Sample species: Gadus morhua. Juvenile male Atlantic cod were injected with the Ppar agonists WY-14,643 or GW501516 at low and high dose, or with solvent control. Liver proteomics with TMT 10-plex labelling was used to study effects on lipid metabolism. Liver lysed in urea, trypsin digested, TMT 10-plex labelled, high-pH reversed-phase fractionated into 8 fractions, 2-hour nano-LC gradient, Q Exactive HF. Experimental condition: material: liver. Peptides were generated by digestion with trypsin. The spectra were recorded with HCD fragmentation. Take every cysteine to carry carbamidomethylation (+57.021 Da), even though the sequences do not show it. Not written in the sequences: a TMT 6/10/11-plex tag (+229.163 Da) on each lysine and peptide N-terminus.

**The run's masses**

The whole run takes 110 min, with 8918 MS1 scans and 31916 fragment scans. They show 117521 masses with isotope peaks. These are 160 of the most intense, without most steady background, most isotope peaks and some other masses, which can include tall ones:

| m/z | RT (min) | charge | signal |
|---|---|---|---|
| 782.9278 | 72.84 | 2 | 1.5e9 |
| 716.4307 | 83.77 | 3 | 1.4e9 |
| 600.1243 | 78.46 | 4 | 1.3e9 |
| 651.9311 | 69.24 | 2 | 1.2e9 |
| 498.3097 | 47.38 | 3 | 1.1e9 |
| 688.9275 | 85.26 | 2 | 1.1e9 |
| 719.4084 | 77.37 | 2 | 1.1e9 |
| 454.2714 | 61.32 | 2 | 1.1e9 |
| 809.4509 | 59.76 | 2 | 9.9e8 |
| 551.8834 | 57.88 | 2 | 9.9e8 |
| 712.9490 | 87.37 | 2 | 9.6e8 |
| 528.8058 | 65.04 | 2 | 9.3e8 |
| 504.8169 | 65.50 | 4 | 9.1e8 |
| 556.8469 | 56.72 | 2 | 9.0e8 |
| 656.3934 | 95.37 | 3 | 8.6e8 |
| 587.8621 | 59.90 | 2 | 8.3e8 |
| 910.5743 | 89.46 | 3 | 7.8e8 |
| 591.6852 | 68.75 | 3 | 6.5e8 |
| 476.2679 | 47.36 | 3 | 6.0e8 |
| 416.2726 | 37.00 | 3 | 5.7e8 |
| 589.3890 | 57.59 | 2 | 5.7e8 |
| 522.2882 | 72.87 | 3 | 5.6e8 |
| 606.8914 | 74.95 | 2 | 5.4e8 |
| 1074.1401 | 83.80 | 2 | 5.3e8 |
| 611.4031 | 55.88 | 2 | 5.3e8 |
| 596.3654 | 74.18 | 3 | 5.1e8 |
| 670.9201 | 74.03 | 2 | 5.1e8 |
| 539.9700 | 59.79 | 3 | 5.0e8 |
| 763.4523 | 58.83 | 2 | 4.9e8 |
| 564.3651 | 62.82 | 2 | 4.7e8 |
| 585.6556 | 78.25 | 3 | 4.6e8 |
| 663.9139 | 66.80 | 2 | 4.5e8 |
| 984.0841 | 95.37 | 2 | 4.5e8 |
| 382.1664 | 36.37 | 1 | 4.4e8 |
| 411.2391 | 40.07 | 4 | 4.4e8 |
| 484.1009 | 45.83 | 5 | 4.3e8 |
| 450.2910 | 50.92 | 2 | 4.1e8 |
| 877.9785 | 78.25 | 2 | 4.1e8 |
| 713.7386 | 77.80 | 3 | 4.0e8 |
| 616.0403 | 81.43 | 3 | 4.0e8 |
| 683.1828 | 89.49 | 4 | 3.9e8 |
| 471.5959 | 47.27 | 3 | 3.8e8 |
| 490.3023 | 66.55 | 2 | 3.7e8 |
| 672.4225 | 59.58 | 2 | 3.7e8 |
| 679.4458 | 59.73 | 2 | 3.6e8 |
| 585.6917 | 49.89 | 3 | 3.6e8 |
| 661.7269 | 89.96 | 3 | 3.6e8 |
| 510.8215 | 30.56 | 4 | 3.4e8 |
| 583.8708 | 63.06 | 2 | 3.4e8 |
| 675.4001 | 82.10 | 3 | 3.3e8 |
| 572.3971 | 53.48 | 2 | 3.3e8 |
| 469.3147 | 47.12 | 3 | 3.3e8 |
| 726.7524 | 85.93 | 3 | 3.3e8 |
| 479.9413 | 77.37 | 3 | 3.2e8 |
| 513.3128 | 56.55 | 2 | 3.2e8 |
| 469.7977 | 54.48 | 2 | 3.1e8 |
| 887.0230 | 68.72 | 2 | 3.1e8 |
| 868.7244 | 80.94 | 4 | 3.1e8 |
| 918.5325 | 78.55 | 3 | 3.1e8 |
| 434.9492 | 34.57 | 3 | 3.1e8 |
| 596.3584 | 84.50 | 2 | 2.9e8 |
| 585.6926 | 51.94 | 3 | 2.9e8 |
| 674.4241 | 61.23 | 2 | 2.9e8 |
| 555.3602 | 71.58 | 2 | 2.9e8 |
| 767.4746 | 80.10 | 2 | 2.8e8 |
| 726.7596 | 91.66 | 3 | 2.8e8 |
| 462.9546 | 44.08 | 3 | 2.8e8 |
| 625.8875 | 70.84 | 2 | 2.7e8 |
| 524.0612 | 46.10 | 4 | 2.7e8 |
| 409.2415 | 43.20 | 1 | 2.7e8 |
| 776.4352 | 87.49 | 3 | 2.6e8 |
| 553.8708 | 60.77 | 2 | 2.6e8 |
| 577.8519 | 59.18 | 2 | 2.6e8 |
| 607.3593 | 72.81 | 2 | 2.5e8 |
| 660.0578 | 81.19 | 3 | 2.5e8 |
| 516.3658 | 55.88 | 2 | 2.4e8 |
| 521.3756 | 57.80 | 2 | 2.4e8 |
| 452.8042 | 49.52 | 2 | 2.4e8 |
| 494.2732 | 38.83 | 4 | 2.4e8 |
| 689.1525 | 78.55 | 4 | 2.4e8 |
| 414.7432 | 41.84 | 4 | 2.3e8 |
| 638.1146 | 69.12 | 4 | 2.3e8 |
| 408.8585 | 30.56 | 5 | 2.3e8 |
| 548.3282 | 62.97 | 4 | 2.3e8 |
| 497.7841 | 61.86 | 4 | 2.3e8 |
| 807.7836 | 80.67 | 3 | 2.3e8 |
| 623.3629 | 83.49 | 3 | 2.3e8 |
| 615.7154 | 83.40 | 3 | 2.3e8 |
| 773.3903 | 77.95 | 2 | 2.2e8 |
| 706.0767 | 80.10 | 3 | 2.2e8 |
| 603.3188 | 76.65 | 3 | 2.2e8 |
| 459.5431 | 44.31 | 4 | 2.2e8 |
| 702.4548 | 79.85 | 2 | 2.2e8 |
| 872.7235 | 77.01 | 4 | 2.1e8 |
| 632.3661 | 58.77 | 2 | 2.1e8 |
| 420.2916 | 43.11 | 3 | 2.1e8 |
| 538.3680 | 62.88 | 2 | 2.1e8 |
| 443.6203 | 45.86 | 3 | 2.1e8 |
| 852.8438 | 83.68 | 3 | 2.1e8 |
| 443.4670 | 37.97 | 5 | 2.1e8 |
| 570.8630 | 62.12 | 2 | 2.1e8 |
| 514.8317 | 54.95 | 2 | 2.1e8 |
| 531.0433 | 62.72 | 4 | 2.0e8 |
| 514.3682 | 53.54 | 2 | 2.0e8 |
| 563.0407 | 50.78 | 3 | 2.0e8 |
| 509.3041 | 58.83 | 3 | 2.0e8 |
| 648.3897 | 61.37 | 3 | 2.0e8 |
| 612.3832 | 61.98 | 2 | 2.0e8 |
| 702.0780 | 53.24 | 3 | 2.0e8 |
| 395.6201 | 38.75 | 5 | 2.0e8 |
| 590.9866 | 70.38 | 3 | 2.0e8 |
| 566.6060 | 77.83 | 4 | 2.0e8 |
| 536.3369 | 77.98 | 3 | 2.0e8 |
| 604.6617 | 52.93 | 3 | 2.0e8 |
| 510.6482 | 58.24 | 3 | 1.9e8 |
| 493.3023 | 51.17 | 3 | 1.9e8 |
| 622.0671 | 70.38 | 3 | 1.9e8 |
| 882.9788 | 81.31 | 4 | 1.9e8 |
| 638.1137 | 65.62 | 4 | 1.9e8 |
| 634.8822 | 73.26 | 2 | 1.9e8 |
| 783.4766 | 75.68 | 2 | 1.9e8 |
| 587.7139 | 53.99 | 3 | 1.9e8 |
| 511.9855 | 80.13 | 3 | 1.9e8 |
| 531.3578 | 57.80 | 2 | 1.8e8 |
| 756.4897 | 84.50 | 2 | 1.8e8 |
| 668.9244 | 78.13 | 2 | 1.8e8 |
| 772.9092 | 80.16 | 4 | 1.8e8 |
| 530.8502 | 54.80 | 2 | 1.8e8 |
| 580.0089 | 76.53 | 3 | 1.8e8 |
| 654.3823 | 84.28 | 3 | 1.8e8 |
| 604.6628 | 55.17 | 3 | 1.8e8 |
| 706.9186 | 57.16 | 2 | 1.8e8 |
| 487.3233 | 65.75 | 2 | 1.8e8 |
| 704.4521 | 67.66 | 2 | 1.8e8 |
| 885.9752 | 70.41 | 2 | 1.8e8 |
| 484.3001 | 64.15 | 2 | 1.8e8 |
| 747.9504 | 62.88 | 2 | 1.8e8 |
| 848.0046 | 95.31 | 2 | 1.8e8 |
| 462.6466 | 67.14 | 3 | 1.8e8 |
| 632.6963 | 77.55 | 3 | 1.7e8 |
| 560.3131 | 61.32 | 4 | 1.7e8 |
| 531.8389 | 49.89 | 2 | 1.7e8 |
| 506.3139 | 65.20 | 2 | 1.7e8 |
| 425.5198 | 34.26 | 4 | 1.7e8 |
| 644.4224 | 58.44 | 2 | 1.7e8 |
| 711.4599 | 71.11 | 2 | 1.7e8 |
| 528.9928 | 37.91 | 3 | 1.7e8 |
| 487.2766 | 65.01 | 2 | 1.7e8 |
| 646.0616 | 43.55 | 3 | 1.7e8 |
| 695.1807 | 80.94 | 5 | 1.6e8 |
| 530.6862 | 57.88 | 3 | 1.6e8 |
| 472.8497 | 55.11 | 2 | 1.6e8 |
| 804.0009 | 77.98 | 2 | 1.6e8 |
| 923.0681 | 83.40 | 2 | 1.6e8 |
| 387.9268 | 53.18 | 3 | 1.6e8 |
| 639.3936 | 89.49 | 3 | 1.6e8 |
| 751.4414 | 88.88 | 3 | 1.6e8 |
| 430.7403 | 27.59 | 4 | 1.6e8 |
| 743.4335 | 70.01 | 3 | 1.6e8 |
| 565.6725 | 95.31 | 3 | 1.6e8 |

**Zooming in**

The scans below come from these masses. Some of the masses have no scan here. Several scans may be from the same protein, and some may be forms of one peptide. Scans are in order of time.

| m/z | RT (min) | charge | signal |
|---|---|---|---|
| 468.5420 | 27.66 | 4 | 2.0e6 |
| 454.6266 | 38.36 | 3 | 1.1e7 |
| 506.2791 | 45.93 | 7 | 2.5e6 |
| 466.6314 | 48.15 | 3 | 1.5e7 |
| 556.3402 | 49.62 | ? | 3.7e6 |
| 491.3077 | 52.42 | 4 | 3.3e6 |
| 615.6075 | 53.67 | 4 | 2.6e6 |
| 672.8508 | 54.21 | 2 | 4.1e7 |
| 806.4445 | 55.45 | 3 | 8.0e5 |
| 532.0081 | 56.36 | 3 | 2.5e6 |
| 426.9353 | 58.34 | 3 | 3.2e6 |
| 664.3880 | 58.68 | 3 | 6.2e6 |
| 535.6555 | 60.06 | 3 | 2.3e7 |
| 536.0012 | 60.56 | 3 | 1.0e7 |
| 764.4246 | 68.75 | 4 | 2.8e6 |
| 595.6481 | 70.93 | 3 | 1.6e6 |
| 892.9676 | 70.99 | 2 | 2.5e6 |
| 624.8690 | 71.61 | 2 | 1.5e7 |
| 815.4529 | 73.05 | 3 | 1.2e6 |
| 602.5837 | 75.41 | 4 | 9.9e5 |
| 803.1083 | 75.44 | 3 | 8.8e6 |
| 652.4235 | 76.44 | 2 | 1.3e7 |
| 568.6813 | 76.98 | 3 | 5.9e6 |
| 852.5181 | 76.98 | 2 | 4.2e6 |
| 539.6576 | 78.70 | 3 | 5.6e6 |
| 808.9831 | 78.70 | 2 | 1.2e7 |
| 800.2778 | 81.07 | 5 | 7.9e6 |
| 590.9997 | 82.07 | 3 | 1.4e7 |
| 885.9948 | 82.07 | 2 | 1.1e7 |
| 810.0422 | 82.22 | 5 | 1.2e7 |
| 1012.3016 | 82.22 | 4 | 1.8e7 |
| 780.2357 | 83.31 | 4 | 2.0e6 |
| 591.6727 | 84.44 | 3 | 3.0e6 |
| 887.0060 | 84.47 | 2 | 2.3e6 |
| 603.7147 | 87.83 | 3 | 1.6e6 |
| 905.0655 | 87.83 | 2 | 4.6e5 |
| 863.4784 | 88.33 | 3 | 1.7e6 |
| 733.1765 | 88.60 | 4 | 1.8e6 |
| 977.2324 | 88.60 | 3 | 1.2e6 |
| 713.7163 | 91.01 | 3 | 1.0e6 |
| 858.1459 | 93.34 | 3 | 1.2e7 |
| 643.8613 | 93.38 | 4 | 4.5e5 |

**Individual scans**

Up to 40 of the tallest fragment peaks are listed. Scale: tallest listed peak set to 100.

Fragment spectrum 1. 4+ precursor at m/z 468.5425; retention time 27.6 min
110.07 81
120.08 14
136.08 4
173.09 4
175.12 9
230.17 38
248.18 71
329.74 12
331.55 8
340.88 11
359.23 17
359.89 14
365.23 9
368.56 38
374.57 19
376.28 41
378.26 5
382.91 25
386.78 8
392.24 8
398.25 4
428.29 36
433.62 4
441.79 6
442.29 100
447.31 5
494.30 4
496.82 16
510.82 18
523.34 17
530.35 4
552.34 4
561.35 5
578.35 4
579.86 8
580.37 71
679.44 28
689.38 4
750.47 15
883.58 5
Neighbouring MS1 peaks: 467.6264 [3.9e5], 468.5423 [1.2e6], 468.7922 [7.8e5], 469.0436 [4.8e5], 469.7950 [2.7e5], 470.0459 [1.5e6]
Call: KAPQHTAVGFK (0.99)
Fragment matches:
110.07: Imm-H
120.08: Imm-F
173.09: int(TA)
230.17: tag ion
329.74: b2(2+)
340.88: b5(3+)
374.57: b6(3+)
376.28: y1
378.26: b3(2+)
398.25: b7(3+)
442.29: b4(2+)
510.82: b5(2+)
523.34: y2
552.34: b6-18(2+)
561.35: b6(2+)
580.37: y3
679.44: y4
750.47: y5
883.58: b4

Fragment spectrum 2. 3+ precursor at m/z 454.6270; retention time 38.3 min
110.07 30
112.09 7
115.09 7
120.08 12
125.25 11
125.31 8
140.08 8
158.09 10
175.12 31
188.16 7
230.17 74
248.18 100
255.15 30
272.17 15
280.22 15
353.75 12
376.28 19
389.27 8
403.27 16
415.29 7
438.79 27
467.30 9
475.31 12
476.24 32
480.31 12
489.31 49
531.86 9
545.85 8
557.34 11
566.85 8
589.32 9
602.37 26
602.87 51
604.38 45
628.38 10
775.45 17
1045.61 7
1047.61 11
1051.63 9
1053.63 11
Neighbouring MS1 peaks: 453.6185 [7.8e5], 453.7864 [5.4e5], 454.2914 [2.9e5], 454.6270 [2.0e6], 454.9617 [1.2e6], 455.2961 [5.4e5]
Call: KFAATIPR (0.99)
Fragment matches:
112.09: Imm-R-17
120.08: Imm-F
158.09: y1-17
175.12: y1
230.17: tag ion
255.15: y2-17
272.17: y2
403.27: b3(2+)
438.79: b4(2+)
480.31: b5-18(2+)
489.31: b5(2+)
545.85: b6(2+)
557.34: y5
628.38: y6
775.45: y7

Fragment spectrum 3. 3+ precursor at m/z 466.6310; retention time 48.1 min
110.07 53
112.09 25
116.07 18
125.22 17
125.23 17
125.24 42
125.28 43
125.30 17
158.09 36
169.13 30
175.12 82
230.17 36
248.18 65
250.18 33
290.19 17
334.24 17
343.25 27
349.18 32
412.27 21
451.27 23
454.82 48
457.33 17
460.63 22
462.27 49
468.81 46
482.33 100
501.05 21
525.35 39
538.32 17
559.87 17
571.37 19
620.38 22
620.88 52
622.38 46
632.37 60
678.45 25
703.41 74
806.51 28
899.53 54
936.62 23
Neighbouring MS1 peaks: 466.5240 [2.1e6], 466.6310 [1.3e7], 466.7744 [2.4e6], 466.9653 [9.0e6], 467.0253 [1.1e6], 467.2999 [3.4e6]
Call: LRPVAGLLSSR (0.99)
Fragment matches:
112.09: Imm-R-17
158.09: y1-17
175.12: y1
230.17: tag ion
250.18: b2(2+)
290.19: b3-17(2+)
343.25: b1
349.18: y3
412.27: b6(2+)
460.63: precursor-18(3+)
462.27: y4
468.81: b7(2+)
482.33: b2-17
525.35: b8(2+)
559.87: b9-18(2+)
632.37: y6
678.45: b4-17
703.41: y7
806.51: b6-17
899.53: y9
936.62: b7

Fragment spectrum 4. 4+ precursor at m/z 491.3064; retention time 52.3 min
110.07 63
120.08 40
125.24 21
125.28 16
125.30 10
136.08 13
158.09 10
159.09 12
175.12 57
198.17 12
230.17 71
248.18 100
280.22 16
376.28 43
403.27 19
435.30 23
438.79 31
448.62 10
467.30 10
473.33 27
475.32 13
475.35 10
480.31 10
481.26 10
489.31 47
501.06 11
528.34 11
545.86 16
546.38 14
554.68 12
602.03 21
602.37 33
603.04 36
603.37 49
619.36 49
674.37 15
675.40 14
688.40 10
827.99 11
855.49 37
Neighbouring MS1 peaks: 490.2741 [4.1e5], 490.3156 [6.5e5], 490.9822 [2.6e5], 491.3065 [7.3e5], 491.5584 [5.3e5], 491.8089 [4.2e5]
Against scan 2, this peptide measures about 600.34 Da heavier. The peaks in common include that scan's b3(2+), b4(2+), b5(2+), b6(2+) and y1.
Call: KFAATIPRPFTVR (0.99)
Fragment matches:
120.08: Imm-F
158.09: y1-17
175.12: y1
230.17: tag ion
403.27: b3(2+)
438.79: b4(2+)
448.62: b8(3+)
480.31: b5-18(2+)
489.31: b5(2+)
545.86: b6(2+)
619.36: y5
688.40: y12(2+)
855.49: y7-17

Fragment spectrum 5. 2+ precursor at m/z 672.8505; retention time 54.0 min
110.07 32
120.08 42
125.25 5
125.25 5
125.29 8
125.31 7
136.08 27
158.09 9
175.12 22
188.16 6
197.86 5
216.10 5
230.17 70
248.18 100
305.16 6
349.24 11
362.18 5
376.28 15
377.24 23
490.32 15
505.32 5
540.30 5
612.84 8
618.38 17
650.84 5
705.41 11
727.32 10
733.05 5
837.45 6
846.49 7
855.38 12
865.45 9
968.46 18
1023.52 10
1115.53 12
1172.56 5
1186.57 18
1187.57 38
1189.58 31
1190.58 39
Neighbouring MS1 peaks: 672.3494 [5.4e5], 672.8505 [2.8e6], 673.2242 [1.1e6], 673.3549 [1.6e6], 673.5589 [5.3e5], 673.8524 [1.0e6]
Call: FLQSCTGFR (0.99)
Fragment matches:
120.08: Imm-F
158.09: y1-17
175.12: y1
230.17: tag ion
305.16: y2-17
349.24: a1
362.18: y3-17
377.24: b1
490.32: b2
618.38: b3
705.41: b4
727.32: y6
837.45: a5
855.38: y7
865.45: b5
968.46: y8
1023.52: b7

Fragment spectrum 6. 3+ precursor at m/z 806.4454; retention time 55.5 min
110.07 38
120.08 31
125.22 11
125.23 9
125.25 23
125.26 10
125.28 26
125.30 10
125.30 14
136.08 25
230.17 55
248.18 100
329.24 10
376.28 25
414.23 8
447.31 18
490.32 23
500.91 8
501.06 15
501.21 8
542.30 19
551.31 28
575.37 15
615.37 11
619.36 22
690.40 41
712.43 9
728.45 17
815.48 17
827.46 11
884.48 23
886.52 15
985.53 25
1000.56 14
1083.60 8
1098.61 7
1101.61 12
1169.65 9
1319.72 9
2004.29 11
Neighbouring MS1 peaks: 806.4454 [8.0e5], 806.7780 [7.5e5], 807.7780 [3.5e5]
Call: VQASLSANTFAITGHAENK (0.99)
Fragment matches:
110.07: Imm-H
120.08: Imm-F
230.17: tag ion
329.24: b1
376.28: y1
414.23: y5(2+)
490.32: y2
615.37: b4
619.36: y3
690.40: y4
728.45: b5
815.48: b6
827.46: y5
884.48: y6
886.52: b7
985.53: y7
1000.56: b8
1083.60: b9-18
1098.61: y8
1101.61: b9
1169.65: y9
1319.72: b11

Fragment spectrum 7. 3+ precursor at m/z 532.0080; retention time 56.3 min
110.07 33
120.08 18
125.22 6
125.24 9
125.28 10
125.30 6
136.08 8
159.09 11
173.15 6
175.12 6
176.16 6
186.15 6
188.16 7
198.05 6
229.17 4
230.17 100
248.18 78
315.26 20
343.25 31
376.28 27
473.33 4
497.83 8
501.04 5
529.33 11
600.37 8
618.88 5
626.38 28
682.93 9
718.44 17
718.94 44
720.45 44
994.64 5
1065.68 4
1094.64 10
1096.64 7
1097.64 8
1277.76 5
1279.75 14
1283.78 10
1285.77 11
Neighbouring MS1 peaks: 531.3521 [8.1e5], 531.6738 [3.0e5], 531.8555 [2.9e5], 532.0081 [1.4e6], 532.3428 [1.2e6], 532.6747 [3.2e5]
Call: IWAFNKK (0.95)
Fragment matches:
120.08: Imm-F
159.09: Imm-W
230.17: tag ion
315.26: a1
343.25: b1
376.28: y1
497.83: y4(2+)
529.33: b2
600.37: b3
626.38: y6(2+)
994.64: y4
1065.68: y5

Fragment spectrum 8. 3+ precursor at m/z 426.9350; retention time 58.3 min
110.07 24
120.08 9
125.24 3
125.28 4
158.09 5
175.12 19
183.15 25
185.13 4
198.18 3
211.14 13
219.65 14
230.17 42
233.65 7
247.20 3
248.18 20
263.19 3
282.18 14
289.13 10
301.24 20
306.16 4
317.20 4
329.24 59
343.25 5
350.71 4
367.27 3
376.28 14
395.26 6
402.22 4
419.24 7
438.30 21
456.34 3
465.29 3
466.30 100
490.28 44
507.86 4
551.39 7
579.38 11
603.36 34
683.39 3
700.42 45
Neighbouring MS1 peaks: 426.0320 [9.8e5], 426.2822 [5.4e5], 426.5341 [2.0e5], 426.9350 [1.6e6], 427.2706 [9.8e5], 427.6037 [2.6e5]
Call: VHIPLALMR (0.99)
Fragment matches:
110.07: Imm-H
158.09: y1-17
175.12: y1
183.15: int(IP-28)
185.13: int(LA)
211.14: int(IP)
230.17: tag ion
233.65: b2(2+)
282.18: int(PLA)
289.13: y2-17
301.24: a1
306.16: y2
329.24: b1
350.71: y6(2+)
395.26: b5(2+)
402.22: y3-17
419.24: y3
438.30: a2
466.30: b2
490.28: y4
551.39: a3
579.38: b3
603.36: y5
683.39: y6-17
700.42: y6

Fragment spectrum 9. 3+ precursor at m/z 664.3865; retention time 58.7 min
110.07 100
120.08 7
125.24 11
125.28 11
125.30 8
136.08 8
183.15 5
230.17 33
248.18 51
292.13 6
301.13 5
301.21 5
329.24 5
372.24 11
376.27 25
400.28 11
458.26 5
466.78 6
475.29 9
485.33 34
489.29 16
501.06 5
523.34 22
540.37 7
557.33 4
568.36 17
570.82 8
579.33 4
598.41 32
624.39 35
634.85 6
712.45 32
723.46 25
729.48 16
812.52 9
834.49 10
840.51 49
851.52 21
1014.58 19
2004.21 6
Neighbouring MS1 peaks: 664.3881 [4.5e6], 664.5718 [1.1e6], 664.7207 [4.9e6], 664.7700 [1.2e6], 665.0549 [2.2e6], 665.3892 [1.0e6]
Call: AALLNQHYQVTFK (0.99)
Fragment matches:
110.07: Imm-H
120.08: Imm-F
136.08: Imm-Y
230.17: tag ion
292.13: int(YQ)
301.13: int(HY)
301.21: b1
372.24: b2
376.27: y1
485.33: b3
489.29: b7(2+)
523.34: y2
570.82: b8(2+)
598.41: b4
624.39: y3
634.85: b9(2+)
712.45: b5
723.46: y4
812.52: a6
834.49: y5-17
840.51: b6
851.52: y5
1014.58: y6

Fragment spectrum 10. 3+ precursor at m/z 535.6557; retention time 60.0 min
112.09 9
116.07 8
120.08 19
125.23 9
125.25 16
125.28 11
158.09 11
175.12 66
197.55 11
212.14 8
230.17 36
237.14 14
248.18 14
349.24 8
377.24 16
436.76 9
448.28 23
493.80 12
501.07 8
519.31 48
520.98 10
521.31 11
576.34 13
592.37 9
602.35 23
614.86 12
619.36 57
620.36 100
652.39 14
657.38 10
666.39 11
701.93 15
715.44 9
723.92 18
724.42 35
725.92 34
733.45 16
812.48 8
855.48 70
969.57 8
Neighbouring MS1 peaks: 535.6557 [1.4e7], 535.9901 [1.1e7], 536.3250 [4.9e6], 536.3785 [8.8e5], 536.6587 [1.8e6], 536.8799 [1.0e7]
Call: FAATIPRPFTVR (0.99)
Fragment matches:
112.09: Imm-R-17
120.08: Imm-F
158.09: y1-17
175.12: y1
230.17: tag ion
349.24: a1
377.24: b1
436.76: y7(2+)
448.28: b2
493.80: b7(2+)
519.31: b3
592.37: a4
602.35: b4-18
614.86: y11(2+)
619.36: y5
620.36: b4
657.38: b10-18(2+)
666.39: b10(2+)
715.44: b5-18
733.45: b5
855.48: y7-17
969.57: b7-17

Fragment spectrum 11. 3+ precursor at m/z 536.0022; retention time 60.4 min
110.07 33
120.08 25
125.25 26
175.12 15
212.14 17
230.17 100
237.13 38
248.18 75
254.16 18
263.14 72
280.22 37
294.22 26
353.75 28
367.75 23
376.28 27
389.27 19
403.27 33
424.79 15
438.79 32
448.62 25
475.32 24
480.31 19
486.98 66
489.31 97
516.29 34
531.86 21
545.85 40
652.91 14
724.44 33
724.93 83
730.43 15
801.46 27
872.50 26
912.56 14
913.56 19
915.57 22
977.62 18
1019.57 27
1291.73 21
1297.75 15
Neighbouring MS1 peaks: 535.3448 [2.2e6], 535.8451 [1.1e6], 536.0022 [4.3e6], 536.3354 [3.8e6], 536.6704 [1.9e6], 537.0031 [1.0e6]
Relative to scan 2, the neutral mass is about 244.13 Da heavier. Recurring here: that scan's b3(2+), b4(2+), b5(2+) and b6(2+). Moved by the same mass: scan 2's y2 to 516.29 (y4 here), y5 to 801.46 (y7 here), y6 to 872.50 (y8 here), y7 to 1019.57 (y9 here).
Call: KFAATIPRPF (0.99)
Fragment matches:
120.08: Imm-F
230.17: tag ion
263.14: y2
294.22: b1(2+)
367.75: b2(2+)
403.27: b3(2+)
438.79: b4(2+)
480.31: b5-18(2+)
489.31: b5(2+)
516.29: y4
545.85: b6(2+)
730.43: y6
801.46: y7
872.50: y8
977.62: b5
1019.57: y9

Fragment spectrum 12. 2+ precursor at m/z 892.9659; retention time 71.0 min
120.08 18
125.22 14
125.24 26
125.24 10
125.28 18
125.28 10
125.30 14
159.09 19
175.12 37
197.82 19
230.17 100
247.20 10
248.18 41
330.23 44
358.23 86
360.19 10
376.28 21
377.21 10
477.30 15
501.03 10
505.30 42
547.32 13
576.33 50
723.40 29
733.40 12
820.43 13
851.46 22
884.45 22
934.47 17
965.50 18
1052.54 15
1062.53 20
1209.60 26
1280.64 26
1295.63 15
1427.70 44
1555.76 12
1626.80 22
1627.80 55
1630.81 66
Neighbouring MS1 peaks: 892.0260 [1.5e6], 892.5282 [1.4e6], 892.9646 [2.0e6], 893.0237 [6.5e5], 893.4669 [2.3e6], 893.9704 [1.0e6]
Call: QFAFQNSWGITTR (0.99)
Fragment matches:
120.08: Imm-F
159.09: Imm-W
175.12: y1
230.17: tag ion
330.23: a1
358.23: b1
360.19: y3-17
377.21: y3
477.30: a2
505.30: b2
547.32: y5
576.33: b3
723.40: b4
733.40: y6
820.43: y7
851.46: b5
884.45: precursor-17(2+)
934.47: y8
965.50: b6
1052.54: b7
1062.53: y9
1209.60: y10
1280.64: y11
1295.63: b9
1427.70: y12

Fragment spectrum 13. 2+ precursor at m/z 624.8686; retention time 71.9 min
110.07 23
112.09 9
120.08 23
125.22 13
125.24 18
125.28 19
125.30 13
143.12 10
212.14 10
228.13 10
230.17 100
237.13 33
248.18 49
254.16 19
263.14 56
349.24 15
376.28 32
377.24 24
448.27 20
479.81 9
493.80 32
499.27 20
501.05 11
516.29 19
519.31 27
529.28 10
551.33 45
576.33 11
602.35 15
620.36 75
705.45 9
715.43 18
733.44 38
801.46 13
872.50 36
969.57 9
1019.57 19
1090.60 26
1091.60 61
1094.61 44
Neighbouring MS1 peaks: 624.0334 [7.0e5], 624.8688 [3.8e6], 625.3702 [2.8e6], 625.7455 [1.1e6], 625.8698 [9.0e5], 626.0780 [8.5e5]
Compared with scan 10, this peptide measures about 356.22 Da lighter. Shared peaks include scan 10's b1, b2, b3, b4, b5 and b7(2+). Shifted by that mass: that scan's y5 to 263.14 (y2 here).
Call: FAATIPRPF (0.99)
Fragment matches:
112.09: Imm-R-17
120.08: Imm-F
230.17: tag ion
254.16: int(PR)
263.14: y2
349.24: a1
377.24: b1
448.27: b2
493.80: b7(2+)
499.27: y4-17
516.29: y4
519.31: b3
602.35: b4-18
620.36: b4
705.45: a5
715.43: b5-18
733.44: b5
801.46: y7
872.50: y8
969.57: b7-17

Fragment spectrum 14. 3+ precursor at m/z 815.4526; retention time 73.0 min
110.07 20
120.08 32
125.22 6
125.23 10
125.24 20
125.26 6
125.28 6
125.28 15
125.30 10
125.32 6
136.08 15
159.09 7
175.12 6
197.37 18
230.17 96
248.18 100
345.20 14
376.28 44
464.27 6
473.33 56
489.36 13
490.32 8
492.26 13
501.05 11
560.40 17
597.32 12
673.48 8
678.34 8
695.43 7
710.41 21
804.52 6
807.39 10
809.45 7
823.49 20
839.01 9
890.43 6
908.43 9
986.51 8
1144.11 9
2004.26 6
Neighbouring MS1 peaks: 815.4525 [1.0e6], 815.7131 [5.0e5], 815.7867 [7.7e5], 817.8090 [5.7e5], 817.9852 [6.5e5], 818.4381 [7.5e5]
Call: DFWETFGSNTSLKPK (0.99)
Fragment matches:
120.08: Imm-F
159.09: Imm-W
230.17: tag ion
345.20: b1
376.28: y1
464.27: a2
473.33: y2
492.26: b2
678.34: b3
695.43: y9(2+)
807.39: b4
809.45: precursor-18(3+)
890.43: b5-18
908.43: b5
986.51: b13(2+)

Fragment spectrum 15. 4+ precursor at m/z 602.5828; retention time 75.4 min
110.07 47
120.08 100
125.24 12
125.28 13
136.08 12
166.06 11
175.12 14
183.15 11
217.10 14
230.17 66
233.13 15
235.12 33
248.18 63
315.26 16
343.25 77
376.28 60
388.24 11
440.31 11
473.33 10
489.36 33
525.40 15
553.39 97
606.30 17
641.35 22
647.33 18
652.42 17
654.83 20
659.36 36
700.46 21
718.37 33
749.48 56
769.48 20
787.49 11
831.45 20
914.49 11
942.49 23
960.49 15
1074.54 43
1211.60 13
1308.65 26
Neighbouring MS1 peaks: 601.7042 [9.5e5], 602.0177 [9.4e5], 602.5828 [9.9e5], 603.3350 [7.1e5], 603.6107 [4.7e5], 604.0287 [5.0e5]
Call: IPIFSAAGLPHNEIAAQICR (0.99)
Fragment matches:
110.07: Imm-H
120.08: Imm-F
175.12: y1
230.17: tag ion
235.12: int(PH)
315.26: a1
343.25: b1
440.31: b2
525.40: a3
553.39: b3
606.30: y10(2+)
647.33: y5
654.83: y11(2+)
700.46: b4
718.37: y6
769.48: b5-18
787.49: b5
831.45: y7
942.49: y8-18
960.49: y8
1074.54: y9
1211.60: y10
1308.65: y11

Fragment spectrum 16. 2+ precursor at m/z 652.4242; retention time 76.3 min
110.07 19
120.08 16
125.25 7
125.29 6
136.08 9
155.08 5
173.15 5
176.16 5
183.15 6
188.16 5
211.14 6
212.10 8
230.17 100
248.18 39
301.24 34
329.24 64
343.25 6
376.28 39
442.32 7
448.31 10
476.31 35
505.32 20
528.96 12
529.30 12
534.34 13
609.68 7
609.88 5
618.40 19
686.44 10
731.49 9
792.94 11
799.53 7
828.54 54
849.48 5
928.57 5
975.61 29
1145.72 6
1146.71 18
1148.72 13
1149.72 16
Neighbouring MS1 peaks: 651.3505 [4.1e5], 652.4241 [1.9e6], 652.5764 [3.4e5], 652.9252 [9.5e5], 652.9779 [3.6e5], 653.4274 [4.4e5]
Call: VFPLLEK (0.99)
Fragment matches:
120.08: Imm-F
183.15: int(PL-28)
211.14: int(PL)
230.17: tag ion
301.24: a1
329.24: b1
376.28: y1
448.31: a2
476.31: b2
505.32: y2
618.40: y3
686.44: b4
731.49: y4
799.53: b5
828.54: y5
928.57: b6
975.61: y6

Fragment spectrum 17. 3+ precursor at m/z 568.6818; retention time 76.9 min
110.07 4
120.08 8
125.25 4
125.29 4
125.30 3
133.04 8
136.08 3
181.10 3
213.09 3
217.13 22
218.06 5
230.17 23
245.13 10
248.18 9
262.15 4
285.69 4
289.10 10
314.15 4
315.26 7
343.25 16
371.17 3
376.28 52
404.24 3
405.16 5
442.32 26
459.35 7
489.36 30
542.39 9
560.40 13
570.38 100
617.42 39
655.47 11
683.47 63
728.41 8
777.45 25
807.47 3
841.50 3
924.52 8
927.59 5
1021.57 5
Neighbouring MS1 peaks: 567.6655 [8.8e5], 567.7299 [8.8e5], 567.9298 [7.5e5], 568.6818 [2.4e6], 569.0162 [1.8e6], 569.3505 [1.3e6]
Call: IVQIPFCGAIK (0.99)
Fragment matches:
120.08: Imm-F
133.04: Imm-C(cam)
217.13: int(PF-28)
218.06: int(CG)
230.17: tag ion
245.13: int(PF)
289.10: int(CGA)
315.26: a1
343.25: b1
376.28: y1
405.16: int(PFC)
442.32: b2
489.36: y2
542.39: a3
560.40: y3
570.38: b3
617.42: y4
655.47: a4
683.47: b4
777.45: y5
924.52: y6
927.59: b6
1021.57: y7

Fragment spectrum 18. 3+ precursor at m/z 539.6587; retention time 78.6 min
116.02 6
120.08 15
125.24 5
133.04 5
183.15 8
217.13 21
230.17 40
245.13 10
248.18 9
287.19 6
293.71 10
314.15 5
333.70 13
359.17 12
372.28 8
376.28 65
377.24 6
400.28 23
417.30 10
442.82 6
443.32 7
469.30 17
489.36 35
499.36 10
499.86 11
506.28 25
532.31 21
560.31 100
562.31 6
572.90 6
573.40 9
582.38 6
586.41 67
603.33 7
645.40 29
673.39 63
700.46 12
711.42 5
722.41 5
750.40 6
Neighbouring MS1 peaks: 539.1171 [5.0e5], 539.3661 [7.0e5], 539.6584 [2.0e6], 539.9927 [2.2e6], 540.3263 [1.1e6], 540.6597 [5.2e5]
Call: GLCIPFNPLK (0.99)
Fragment matches:
120.08: Imm-F
133.04: Imm-C(cam)
217.13: int(PF-28)
230.17: tag ion
245.13: int(PF)
287.19: b1
293.71: y3(2+)
359.17: int(PFN)
372.28: a2
376.28: y1
400.28: b2
489.36: y2
532.31: a3
560.31: b3
586.41: y3
645.40: a4
673.39: b4
700.46: y4

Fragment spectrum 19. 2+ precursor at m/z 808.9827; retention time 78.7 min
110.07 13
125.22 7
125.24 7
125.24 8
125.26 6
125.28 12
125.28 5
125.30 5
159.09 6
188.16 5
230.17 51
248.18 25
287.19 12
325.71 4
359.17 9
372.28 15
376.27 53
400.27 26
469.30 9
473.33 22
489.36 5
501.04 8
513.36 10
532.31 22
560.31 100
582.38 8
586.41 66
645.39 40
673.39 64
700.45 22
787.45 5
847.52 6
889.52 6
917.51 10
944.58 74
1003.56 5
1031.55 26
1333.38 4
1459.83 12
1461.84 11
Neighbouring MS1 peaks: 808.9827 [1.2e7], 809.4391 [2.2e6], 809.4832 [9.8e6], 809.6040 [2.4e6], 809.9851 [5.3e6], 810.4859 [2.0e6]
The same neutral mass as scan 18, in a different charge state and at about the same time. Recurring here: scan 18's b1, b2, b3, b4, y1, y2, y3 and y4.
Call: GLCIPFNPLK (0.99)
Fragment matches:
230.17: tag ion
287.19: b1
359.17: int(PFN)
372.28: a2
376.27: y1
400.27: b2
489.36: y2
532.31: a3
560.31: b3
586.41: y3
645.39: a4
673.39: b4
700.45: y4
847.52: y5
889.52: a6
917.51: b6
944.58: y6
1003.56: a7
1031.55: b7

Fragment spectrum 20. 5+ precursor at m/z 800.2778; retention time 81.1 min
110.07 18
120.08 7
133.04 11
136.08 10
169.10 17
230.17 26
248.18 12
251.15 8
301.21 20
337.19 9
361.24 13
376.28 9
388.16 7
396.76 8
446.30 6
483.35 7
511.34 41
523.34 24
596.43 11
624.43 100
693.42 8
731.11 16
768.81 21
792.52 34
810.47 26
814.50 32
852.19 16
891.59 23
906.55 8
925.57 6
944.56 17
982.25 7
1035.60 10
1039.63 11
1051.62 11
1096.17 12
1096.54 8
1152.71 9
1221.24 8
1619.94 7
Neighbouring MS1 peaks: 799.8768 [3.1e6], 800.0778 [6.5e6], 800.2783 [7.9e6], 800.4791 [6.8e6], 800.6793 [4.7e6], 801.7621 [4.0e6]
Call: APLLPAVCINYLHLITKPVLGKEEDFK as its M+2 isotope (0.90) or APLLPAVCIN[+0.9840]YLHLITKPVLGKEEDFK as its M+1 isotope (0.05)
The extra dalton could be deamidation or an isotope peak.
Fragment matches, taking the likeliest candidate:
110.07: Imm-H
120.08: Imm-F
133.04: Imm-C(cam)
136.08: Imm-Y
169.10: int(PA)
230.17: tag ion
251.15: int(LH)
301.21: b1
376.28: y1
388.16: int(CIN)
483.35: a3
511.34: b3
523.34: y2
596.43: a4
624.43: b4
693.42: y12(3+)
731.11: y13(3+)
768.81: y14(3+)
792.52: b6
810.47: y10(2+)
814.50: y15(3+)
852.19: y16(3+)
891.59: b7
906.55: y17(3+)
944.56: y18(3+)
982.25: y19(3+)
1035.60: y20(3+)
1039.63: y12(2+)
1051.62: b8
1096.17: y13(2+)
1152.71: y14(2+)
1221.24: y15(2+)
1619.94: y10

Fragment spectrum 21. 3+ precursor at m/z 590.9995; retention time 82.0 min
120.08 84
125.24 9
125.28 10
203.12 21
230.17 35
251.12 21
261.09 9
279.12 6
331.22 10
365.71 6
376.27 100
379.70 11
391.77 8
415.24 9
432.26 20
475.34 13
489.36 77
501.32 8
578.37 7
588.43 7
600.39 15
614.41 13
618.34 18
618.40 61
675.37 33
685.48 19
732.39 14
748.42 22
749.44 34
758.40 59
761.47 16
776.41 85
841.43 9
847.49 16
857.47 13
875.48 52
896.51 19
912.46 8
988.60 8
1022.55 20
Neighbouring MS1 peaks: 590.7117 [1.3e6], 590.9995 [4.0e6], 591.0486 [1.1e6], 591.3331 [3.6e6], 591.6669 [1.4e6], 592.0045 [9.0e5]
Call: TTWGTVFMELK (0.99)
Fragment matches:
120.08: Imm-F
230.17: tag ion
251.12: int(FM-28)
261.09: int(ME)
279.12: int(FM)
331.22: b1
376.27: y1
432.26: b2
489.36: y2
600.39: y3-18
618.34: b3
618.40: y3
675.37: b4
748.42: a5
749.44: y4
758.40: b5-18
776.41: b5
847.49: a6
857.47: b6-18
875.48: b6
896.51: y5
1022.55: b7

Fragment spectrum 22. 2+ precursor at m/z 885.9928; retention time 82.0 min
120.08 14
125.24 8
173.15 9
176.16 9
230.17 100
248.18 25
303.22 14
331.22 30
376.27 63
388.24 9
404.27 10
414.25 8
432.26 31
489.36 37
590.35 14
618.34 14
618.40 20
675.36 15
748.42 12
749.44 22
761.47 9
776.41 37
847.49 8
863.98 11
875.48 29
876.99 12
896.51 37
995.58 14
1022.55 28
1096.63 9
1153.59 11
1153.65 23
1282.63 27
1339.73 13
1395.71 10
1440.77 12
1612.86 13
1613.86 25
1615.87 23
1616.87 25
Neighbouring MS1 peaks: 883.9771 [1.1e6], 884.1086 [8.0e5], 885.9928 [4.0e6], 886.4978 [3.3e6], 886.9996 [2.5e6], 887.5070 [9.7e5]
Same neutral mass as scan 21, in a different charge state and at about the same time. Shared peaks include scan 21's b5, b6, b7, y1, y2, y3, y4 and y5.
Call: TTWGTVFMELK (0.99)
Fragment matches:
120.08: Imm-F
230.17: tag ion
303.22: a1
331.22: b1
376.27: y1
404.27: a2
414.25: b2-18
432.26: b2
489.36: y2
590.35: a3
618.34: b3
618.40: y3
675.36: b4
748.42: a5
749.44: y4
776.41: b5
847.49: a6
875.48: b6
876.99: precursor-18(2+)
896.51: y5
995.58: y6
1022.55: b7
1096.63: y7
1153.59: b8
1153.65: y8
1282.63: b9
1339.73: y9
1395.71: b10
1440.77: y10

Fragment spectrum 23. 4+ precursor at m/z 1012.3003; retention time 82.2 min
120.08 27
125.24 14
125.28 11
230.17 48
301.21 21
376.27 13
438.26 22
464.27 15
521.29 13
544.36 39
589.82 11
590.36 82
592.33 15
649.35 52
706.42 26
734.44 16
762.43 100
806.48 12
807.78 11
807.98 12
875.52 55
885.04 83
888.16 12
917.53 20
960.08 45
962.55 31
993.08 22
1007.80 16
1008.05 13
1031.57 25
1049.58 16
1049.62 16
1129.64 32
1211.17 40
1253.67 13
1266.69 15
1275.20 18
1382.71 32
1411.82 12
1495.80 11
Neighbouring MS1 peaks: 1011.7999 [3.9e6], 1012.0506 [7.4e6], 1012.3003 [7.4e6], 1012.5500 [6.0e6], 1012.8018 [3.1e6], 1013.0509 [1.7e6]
Call: AYGAGLLSSFGELQYCLTDKPQLRPFEPAK as its M+2 isotope (0.90) or AYGAGLLSSFGELQ[+0.9840]YCLTDKPQLRPFEPAK as its M+1 isotope (0.05)
The extra dalton could be deamidation or an isotope peak.
Fragment matches, taking the likeliest candidate:
120.08: Imm-F
230.17: tag ion
301.21: b1
376.27: y1
464.27: b2
521.29: b3
544.36: y3
590.36: y11(3+)
592.33: b4
649.35: b5
706.42: y10(2+)
734.44: a6
762.43: b6
807.78: y16(3+)
875.52: b7
885.04: y11(2+)
888.16: y18(3+)
917.53: y6
962.55: b8
993.08: y13(2+)
1031.57: b9-18
1049.58: b9
1049.62: y14(2+)
1129.64: y15(2+)
1211.17: y16(2+)
1253.67: b11
1266.69: y17-17(2+)
1275.20: y17(2+)
1382.71: b12
1411.82: y10
1495.80: b13

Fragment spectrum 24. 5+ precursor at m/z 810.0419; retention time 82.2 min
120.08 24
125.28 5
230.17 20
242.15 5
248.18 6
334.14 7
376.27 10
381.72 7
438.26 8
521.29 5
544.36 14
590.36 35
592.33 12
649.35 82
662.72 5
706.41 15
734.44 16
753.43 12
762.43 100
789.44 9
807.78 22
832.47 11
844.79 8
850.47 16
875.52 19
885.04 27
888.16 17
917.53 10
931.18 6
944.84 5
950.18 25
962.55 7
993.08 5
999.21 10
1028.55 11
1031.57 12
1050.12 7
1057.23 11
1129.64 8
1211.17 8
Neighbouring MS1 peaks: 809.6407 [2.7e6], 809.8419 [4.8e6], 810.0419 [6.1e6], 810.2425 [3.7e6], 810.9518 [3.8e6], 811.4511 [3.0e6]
Call: AYGAGLLSSFGELQYCLTDKPQLRPFEPAK as its M+2 isotope (0.80) or AYGAGLLSSFGELQ[+0.9840]YCLTDKPQLRPFEPAK as its M+1 isotope (0.20)
The extra dalton could be deamidation or an isotope peak.
Fragment matches, taking the likeliest candidate:
120.08: Imm-F
230.17: tag ion
242.15: int(LQ)
334.14: int(FGE)
376.27: y1
521.29: b3
544.36: y3
590.36: y11(3+)
592.33: b4
649.35: b5
706.41: y10(2+)
734.44: a6
753.43: y15(3+)
762.43: b6
807.78: y16(3+)
850.47: y17(3+)
875.52: b7
885.04: y11(2+)
888.16: y18(3+)
917.53: y6
931.18: y19(3+)
950.18: y20(3+)
962.55: b8
993.08: y13(2+)
999.21: y21(3+)
1031.57: b9-18
1057.23: y23(3+)
1129.64: y15(2+)
1211.17: y16(2+)

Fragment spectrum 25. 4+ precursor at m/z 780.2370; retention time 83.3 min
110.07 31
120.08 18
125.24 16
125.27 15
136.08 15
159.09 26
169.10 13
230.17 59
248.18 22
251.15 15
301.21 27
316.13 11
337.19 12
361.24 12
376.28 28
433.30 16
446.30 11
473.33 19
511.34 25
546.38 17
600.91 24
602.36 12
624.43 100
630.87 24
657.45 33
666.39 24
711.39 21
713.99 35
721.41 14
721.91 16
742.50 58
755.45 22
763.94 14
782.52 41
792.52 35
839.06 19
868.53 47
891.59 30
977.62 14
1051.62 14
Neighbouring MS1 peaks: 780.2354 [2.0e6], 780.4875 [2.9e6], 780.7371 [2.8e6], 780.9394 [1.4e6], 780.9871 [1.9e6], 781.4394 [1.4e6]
Call: APLLPAVCINYLHLITKPVLGK (0.99)
Fragment matches:
110.07: Imm-H
136.08: Imm-Y
169.10: int(PA)
230.17: tag ion
251.15: int(LH)
301.21: b1
376.28: y1
433.30: y2
511.34: b3
546.38: y3
600.91: y7(2+)
624.43: b4
657.45: y8(2+)
713.99: y9(2+)
742.50: y5
782.52: y10(2+)
792.52: b6
839.06: y11(2+)
891.59: b7
977.62: y13(2+)
1051.62: b8

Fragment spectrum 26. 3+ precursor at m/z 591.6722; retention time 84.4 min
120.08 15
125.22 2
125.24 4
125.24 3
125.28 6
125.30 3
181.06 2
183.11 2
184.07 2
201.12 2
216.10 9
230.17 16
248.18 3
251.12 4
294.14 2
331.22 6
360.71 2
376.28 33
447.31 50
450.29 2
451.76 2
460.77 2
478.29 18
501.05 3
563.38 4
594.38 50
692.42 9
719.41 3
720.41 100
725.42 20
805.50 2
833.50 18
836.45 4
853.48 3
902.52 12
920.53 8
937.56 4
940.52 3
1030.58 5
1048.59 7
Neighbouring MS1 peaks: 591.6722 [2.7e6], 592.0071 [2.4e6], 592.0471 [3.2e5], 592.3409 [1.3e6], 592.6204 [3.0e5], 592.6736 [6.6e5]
Call: TFLEISQMFAK (0.99)
Fragment matches:
120.08: Imm-F
183.11: int(IS-18)
201.12: int(IS)
216.10: int(SQ)
230.17: tag ion
331.22: b1
376.28: y1
447.31: y2
450.29: a2
478.29: b2
563.38: a3
594.38: y3
692.42: a4
720.41: b4
725.42: y4
805.50: a5
833.50: b5
836.45: y5-17
853.48: y5
902.52: b6-18
920.53: b6
940.52: y6
1030.58: b7-18
1048.59: b7

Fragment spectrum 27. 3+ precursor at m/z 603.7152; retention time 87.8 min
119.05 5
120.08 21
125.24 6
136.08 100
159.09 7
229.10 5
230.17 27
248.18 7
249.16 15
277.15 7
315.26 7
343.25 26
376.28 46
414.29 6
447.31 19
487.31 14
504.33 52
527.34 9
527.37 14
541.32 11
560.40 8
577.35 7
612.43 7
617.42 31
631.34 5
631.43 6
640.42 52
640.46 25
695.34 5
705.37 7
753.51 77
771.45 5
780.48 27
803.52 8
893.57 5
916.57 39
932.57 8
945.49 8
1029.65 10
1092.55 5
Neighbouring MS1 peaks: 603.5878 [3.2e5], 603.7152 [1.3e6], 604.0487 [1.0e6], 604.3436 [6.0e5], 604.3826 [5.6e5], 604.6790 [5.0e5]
Call: IPSLIYLYLQK (0.99)
Fragment matches:
136.08: Imm-Y
230.17: tag ion
249.16: int(IY-28)
277.15: int(IY)
315.26: a1
343.25: b1
376.28: y1
487.31: y2-17
504.33: y2
527.34: b3
612.43: a4
617.42: y3
640.42: b4
753.51: b5
780.48: y4
893.57: y5
916.57: b6
1029.65: b7

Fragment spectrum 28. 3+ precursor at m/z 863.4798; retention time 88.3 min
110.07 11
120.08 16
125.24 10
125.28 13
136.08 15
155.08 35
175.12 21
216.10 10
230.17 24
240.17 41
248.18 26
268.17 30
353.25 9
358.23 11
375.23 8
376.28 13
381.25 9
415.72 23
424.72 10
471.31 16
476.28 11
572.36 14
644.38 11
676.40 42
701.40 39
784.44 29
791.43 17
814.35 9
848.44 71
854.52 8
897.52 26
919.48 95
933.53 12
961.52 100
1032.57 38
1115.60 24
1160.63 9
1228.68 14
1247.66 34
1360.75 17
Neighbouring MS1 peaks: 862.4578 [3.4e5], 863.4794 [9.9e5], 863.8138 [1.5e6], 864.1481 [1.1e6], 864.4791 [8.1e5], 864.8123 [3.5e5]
Call: QLTEM[+15.9949]LPGILSQLGADSLTSLR (0.99)
Fragment matches:
155.08: int(PG)
175.12: y1
216.10: int(SQ)
230.17: tag ion
268.17: int(LPG)
358.23: b1
375.23: y3
381.25: int(LPGI)
471.31: b2
476.28: y4
572.36: b3
676.40: y6
701.40: b4
784.44: b5-64
791.43: y7
848.44: b5
897.52: b6-64
919.48: y9
933.53: a6
961.52: b6
1032.57: y10
1115.60: b8
1160.63: y11
1228.68: b9
1247.66: y12
1360.75: y13

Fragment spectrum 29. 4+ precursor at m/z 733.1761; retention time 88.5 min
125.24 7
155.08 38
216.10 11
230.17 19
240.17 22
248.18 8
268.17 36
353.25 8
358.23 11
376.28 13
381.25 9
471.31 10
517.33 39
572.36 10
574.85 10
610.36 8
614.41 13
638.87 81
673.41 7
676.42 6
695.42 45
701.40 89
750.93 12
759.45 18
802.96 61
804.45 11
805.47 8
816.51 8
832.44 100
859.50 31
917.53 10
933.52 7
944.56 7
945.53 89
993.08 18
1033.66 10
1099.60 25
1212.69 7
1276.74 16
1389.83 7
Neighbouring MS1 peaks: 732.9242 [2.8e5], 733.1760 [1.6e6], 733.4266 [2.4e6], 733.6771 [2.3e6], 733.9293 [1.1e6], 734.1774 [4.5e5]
Relative to scan 28, the neutral mass is about 341.26 Da heavier. Shared peaks include that scan's b1, b2, b3 and b4.
Call: QLTEMLPGILSQLGADSLTSLRK (0.99)
Fragment matches:
155.08: int(PG)
216.10: int(SQ)
230.17: tag ion
268.17: int(LPG)
358.23: b1
376.28: y1
381.25: int(LPGI)
471.31: b2
517.33: y7(2+)
572.36: b3
574.85: y8(2+)
610.36: y9(2+)
638.87: y10(2+)
673.41: a4
695.42: y11(2+)
701.40: b4
750.93: y12-17(2+)
759.45: y12(2+)
802.96: y13(2+)
804.45: a5
816.51: y5-17
832.44: b5
859.50: y14(2+)
917.53: a6
944.56: y16(2+)
945.53: b6
993.08: y17(2+)
1033.66: y7
1099.60: b8
1212.69: b9
1276.74: y10
1389.83: y11

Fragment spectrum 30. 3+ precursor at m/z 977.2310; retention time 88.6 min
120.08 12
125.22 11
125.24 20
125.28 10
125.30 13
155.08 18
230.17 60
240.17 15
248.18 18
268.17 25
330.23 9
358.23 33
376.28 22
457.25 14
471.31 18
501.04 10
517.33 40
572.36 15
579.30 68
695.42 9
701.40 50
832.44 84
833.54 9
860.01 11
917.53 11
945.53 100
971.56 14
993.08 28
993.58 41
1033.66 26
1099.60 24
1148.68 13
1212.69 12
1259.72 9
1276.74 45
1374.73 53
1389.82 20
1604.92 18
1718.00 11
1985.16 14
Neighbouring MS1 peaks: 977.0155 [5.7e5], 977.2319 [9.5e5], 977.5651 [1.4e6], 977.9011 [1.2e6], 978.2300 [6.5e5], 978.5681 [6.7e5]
The same neutral mass as scan 29, at another charge and at about the same time. Shared peaks include that scan's b9, y1, y7, y7(2+), y10, y11, y11(2+) and y17(2+).
Call: QLTEMLPGILSQLGADSLTSLRK (0.99)
Fragment matches:
155.08: int(PG)
230.17: tag ion
268.17: int(LPG)
330.23: a1
358.23: b1
376.28: y1
471.31: b2
517.33: y7(2+)
572.36: b3
695.42: y11(2+)
701.40: b4
832.44: b5
833.54: y5
917.53: a6
945.53: b6
971.56: precursor-17(3+)
993.08: y17(2+)
993.58: y17(2+) 13C
1033.66: y7
1099.60: b8
1148.68: y8
1212.69: b9
1259.72: y10-17
1276.74: y10
1389.82: y11
1604.92: y13
1718.00: y14
1985.16: y17

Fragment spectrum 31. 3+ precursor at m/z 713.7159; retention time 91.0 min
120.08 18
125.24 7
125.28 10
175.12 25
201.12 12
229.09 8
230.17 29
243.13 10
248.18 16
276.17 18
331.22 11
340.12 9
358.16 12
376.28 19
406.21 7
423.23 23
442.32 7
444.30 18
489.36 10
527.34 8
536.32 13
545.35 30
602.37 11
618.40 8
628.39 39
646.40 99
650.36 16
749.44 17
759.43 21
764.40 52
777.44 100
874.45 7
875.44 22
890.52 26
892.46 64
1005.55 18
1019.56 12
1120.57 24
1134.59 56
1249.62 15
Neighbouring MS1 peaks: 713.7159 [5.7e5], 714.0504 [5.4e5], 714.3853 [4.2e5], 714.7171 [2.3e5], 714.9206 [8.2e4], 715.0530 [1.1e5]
Call: TLTTMLEDIQNNLFTR (0.99)
Fragment matches:
120.08: Imm-F
175.12: y1
229.09: int(NN)
230.17: tag ion
243.13: int(LE)
276.17: y2
331.22: b1
358.16: int(LED)
406.21: y3-17
423.23: y3
444.30: b2
527.34: b3-18
536.32: y4
545.35: b3
618.40: a4
628.39: b4-18
646.40: b4
650.36: y5
749.44: a5
759.43: b5-18
764.40: y6
777.44: b5
874.45: y7-18
875.44: y7-17
890.52: b6
892.46: y7
1005.55: y8
1019.56: b7
1120.57: y9
1134.59: b8
1249.62: y10

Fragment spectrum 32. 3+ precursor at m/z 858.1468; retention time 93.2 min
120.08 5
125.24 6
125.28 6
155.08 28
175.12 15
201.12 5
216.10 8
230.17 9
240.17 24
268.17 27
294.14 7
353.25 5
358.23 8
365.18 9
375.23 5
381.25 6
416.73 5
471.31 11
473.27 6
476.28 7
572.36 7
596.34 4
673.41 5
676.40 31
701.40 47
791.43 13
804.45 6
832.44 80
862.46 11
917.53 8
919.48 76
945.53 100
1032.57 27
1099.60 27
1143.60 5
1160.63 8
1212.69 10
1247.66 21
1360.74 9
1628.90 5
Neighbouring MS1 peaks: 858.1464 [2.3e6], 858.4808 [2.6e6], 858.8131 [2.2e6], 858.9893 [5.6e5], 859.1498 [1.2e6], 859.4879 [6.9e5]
Against scan 28, this peptide measures about 16.00 Da lighter. Shared peaks include scan 28's y4, y6, y7, y9, y10, y11, y12 and y13. Shifted by that mass: that scan's b5 to 832.44, b6 to 945.53, b8 to 1099.60, b9 to 1212.69.
Call: QLTEMLPGILSQLGADSLTSLR (0.99)
Fragment matches:
155.08: int(PG)
175.12: y1
201.12: int(LS)
216.10: int(SQ)
230.17: tag ion
268.17: int(LPG)
358.23: b1
375.23: y3
381.25: int(LPGI)
471.31: b2
476.28: y4
572.36: b3
596.34: int(PGILSQ)
673.41: a4
676.40: y6
701.40: b4
791.43: y7
804.45: a5
832.44: b5
862.46: y8
917.53: a6
919.48: y9
945.53: b6
1032.57: y10
1099.60: b8
1143.60: y11-17
1160.63: y11
1212.69: b9
1247.66: y12
1360.74: y13

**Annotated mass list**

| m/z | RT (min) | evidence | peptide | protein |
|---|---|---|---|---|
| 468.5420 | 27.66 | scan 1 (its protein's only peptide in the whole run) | KAPQHTAVGFK | PSMD3 (rests on one peptide) |
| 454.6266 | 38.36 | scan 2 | KFAATIPR | pah |
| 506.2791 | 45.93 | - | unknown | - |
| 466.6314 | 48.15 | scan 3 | LRPVAGLLSSR | pah |
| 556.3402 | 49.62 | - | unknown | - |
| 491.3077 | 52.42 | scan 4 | KFAATIPRPFTVR | pah |
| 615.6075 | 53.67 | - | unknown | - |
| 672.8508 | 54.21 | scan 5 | FLQSCTGFR | pah |
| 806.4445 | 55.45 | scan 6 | VQASLSANTFAITGHAENK | Transcription factor BTF3 (A0A8C5A5Q2) |
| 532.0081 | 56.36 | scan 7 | IWAFNKK | Glutamate--tRNA ligase (A0A8C5BCS9) |
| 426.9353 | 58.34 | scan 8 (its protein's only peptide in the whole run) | VHIPLALMR | trpm7 (rests on one peptide) |
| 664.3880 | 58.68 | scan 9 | AALLNQHYQVTFK | Glutamate--tRNA ligase (A0A8C5BCS9) |
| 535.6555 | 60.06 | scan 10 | FAATIPRPFTVR | pah |
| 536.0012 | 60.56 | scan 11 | KFAATIPRPF | pah |
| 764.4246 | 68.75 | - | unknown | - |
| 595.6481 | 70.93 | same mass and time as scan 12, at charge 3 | QFAFQNSWGITTR | Glutamate--tRNA ligase (A0A8C5BCS9) |
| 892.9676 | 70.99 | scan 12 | QFAFQNSWGITTR | Glutamate--tRNA ligase (A0A8C5BCS9) |
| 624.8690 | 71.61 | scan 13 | FAATIPRPF | pah |
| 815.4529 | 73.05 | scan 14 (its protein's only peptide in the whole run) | DFWETFGSNTSLKPK | arfgap1 (rests on one peptide) |
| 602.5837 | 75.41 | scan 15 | IPIFSAAGLPHNEIAAQICR | atp6v1ba |
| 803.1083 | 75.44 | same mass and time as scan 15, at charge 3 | IPIFSAAGLPHNEIAAQICR | atp6v1ba |
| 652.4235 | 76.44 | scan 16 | VFPLLEK | pah |
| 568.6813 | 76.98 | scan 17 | IVQIPFCGAIK | Glutamate--tRNA ligase (A0A8C5BCS9) |
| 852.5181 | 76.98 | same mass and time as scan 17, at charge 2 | IVQIPFCGAIK | Glutamate--tRNA ligase (A0A8C5BCS9) |
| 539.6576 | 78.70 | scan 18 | GLCIPFNPLK | Glutamate--tRNA ligase (A0A8C5BCS9) |
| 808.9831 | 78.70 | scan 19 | GLCIPFNPLK | Glutamate--tRNA ligase (A0A8C5BCS9) |
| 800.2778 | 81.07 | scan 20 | APLLPAVCINYLHLITKPVLGKEEDFK as its M+2 isotope | Glutamate--tRNA ligase (A0A8C5BCS9) |
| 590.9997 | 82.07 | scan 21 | TTWGTVFMELK | pah |
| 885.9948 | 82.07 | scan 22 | TTWGTVFMELK | pah |
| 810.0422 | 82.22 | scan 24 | AYGAGLLSSFGELQYCLTDKPQLRPFEPAK as its M+2 isotope (uncertain) | pah |
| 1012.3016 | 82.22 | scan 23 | AYGAGLLSSFGELQYCLTDKPQLRPFEPAK as its M+2 isotope | pah |
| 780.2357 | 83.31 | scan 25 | APLLPAVCINYLHLITKPVLGK | Glutamate--tRNA ligase (A0A8C5BCS9) |
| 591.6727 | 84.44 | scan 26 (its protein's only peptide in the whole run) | TFLEISQMFAK | SLC2A5 (rests on one peptide) |
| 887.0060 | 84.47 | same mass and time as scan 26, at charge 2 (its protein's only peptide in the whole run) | TFLEISQMFAK | SLC2A5 (rests on one peptide) |
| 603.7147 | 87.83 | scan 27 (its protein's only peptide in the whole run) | IPSLIYLYLQK | prelp (rests on one peptide) |
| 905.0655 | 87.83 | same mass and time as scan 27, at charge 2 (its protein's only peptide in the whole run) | IPSLIYLYLQK | prelp (rests on one peptide) |
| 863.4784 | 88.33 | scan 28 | QLTEM[+15.9949]LPGILSQLGADSLTSLR | Transcription factor BTF3 (A0A8C5A5Q2) |
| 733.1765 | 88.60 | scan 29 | QLTEMLPGILSQLGADSLTSLRK | Transcription factor BTF3 (A0A8C5A5Q2) |
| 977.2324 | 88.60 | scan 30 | QLTEMLPGILSQLGADSLTSLRK | Transcription factor BTF3 (A0A8C5A5Q2) |
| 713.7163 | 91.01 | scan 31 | TLTTMLEDIQNNLFTR | Glutamate--tRNA ligase (A0A8C5BCS9) |
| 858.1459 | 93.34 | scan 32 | QLTEMLPGILSQLGADSLTSLR | Transcription factor BTF3 (A0A8C5A5Q2) |
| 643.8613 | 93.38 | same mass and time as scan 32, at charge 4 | QLTEMLPGILSQLGADSLTSLR | Transcription factor BTF3 (A0A8C5A5Q2) |

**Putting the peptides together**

- Scans 2, 3, 4, 5, 10, 11, 13, 16, 21, 22, 23 and 24: 10 peptides of phenylalanine 4-monooxygenase (pah, A0A8C5AWH6). These scans cover residues 163-173, 187-193, 211-230, 308-337 and 367-379 of its 513 residues.
- Scans 6, 28, 29, 30 and 32: 3 peptides of Transcription factor BTF3 (A0A8C5A5Q2). These scans cover residues 85-126 of its 186 residues.
- Scans 7, 9, 12, 17, 18, 19, 20, 25 and 31: 8 peptides of Glutamate--tRNA ligase (A0A8C5BCS9). These scans cover residues 202-214, 477-483, 601-627, 1330-1342, 1464-1479, 1506-1516 and 1542-1551 of its 1576 residues.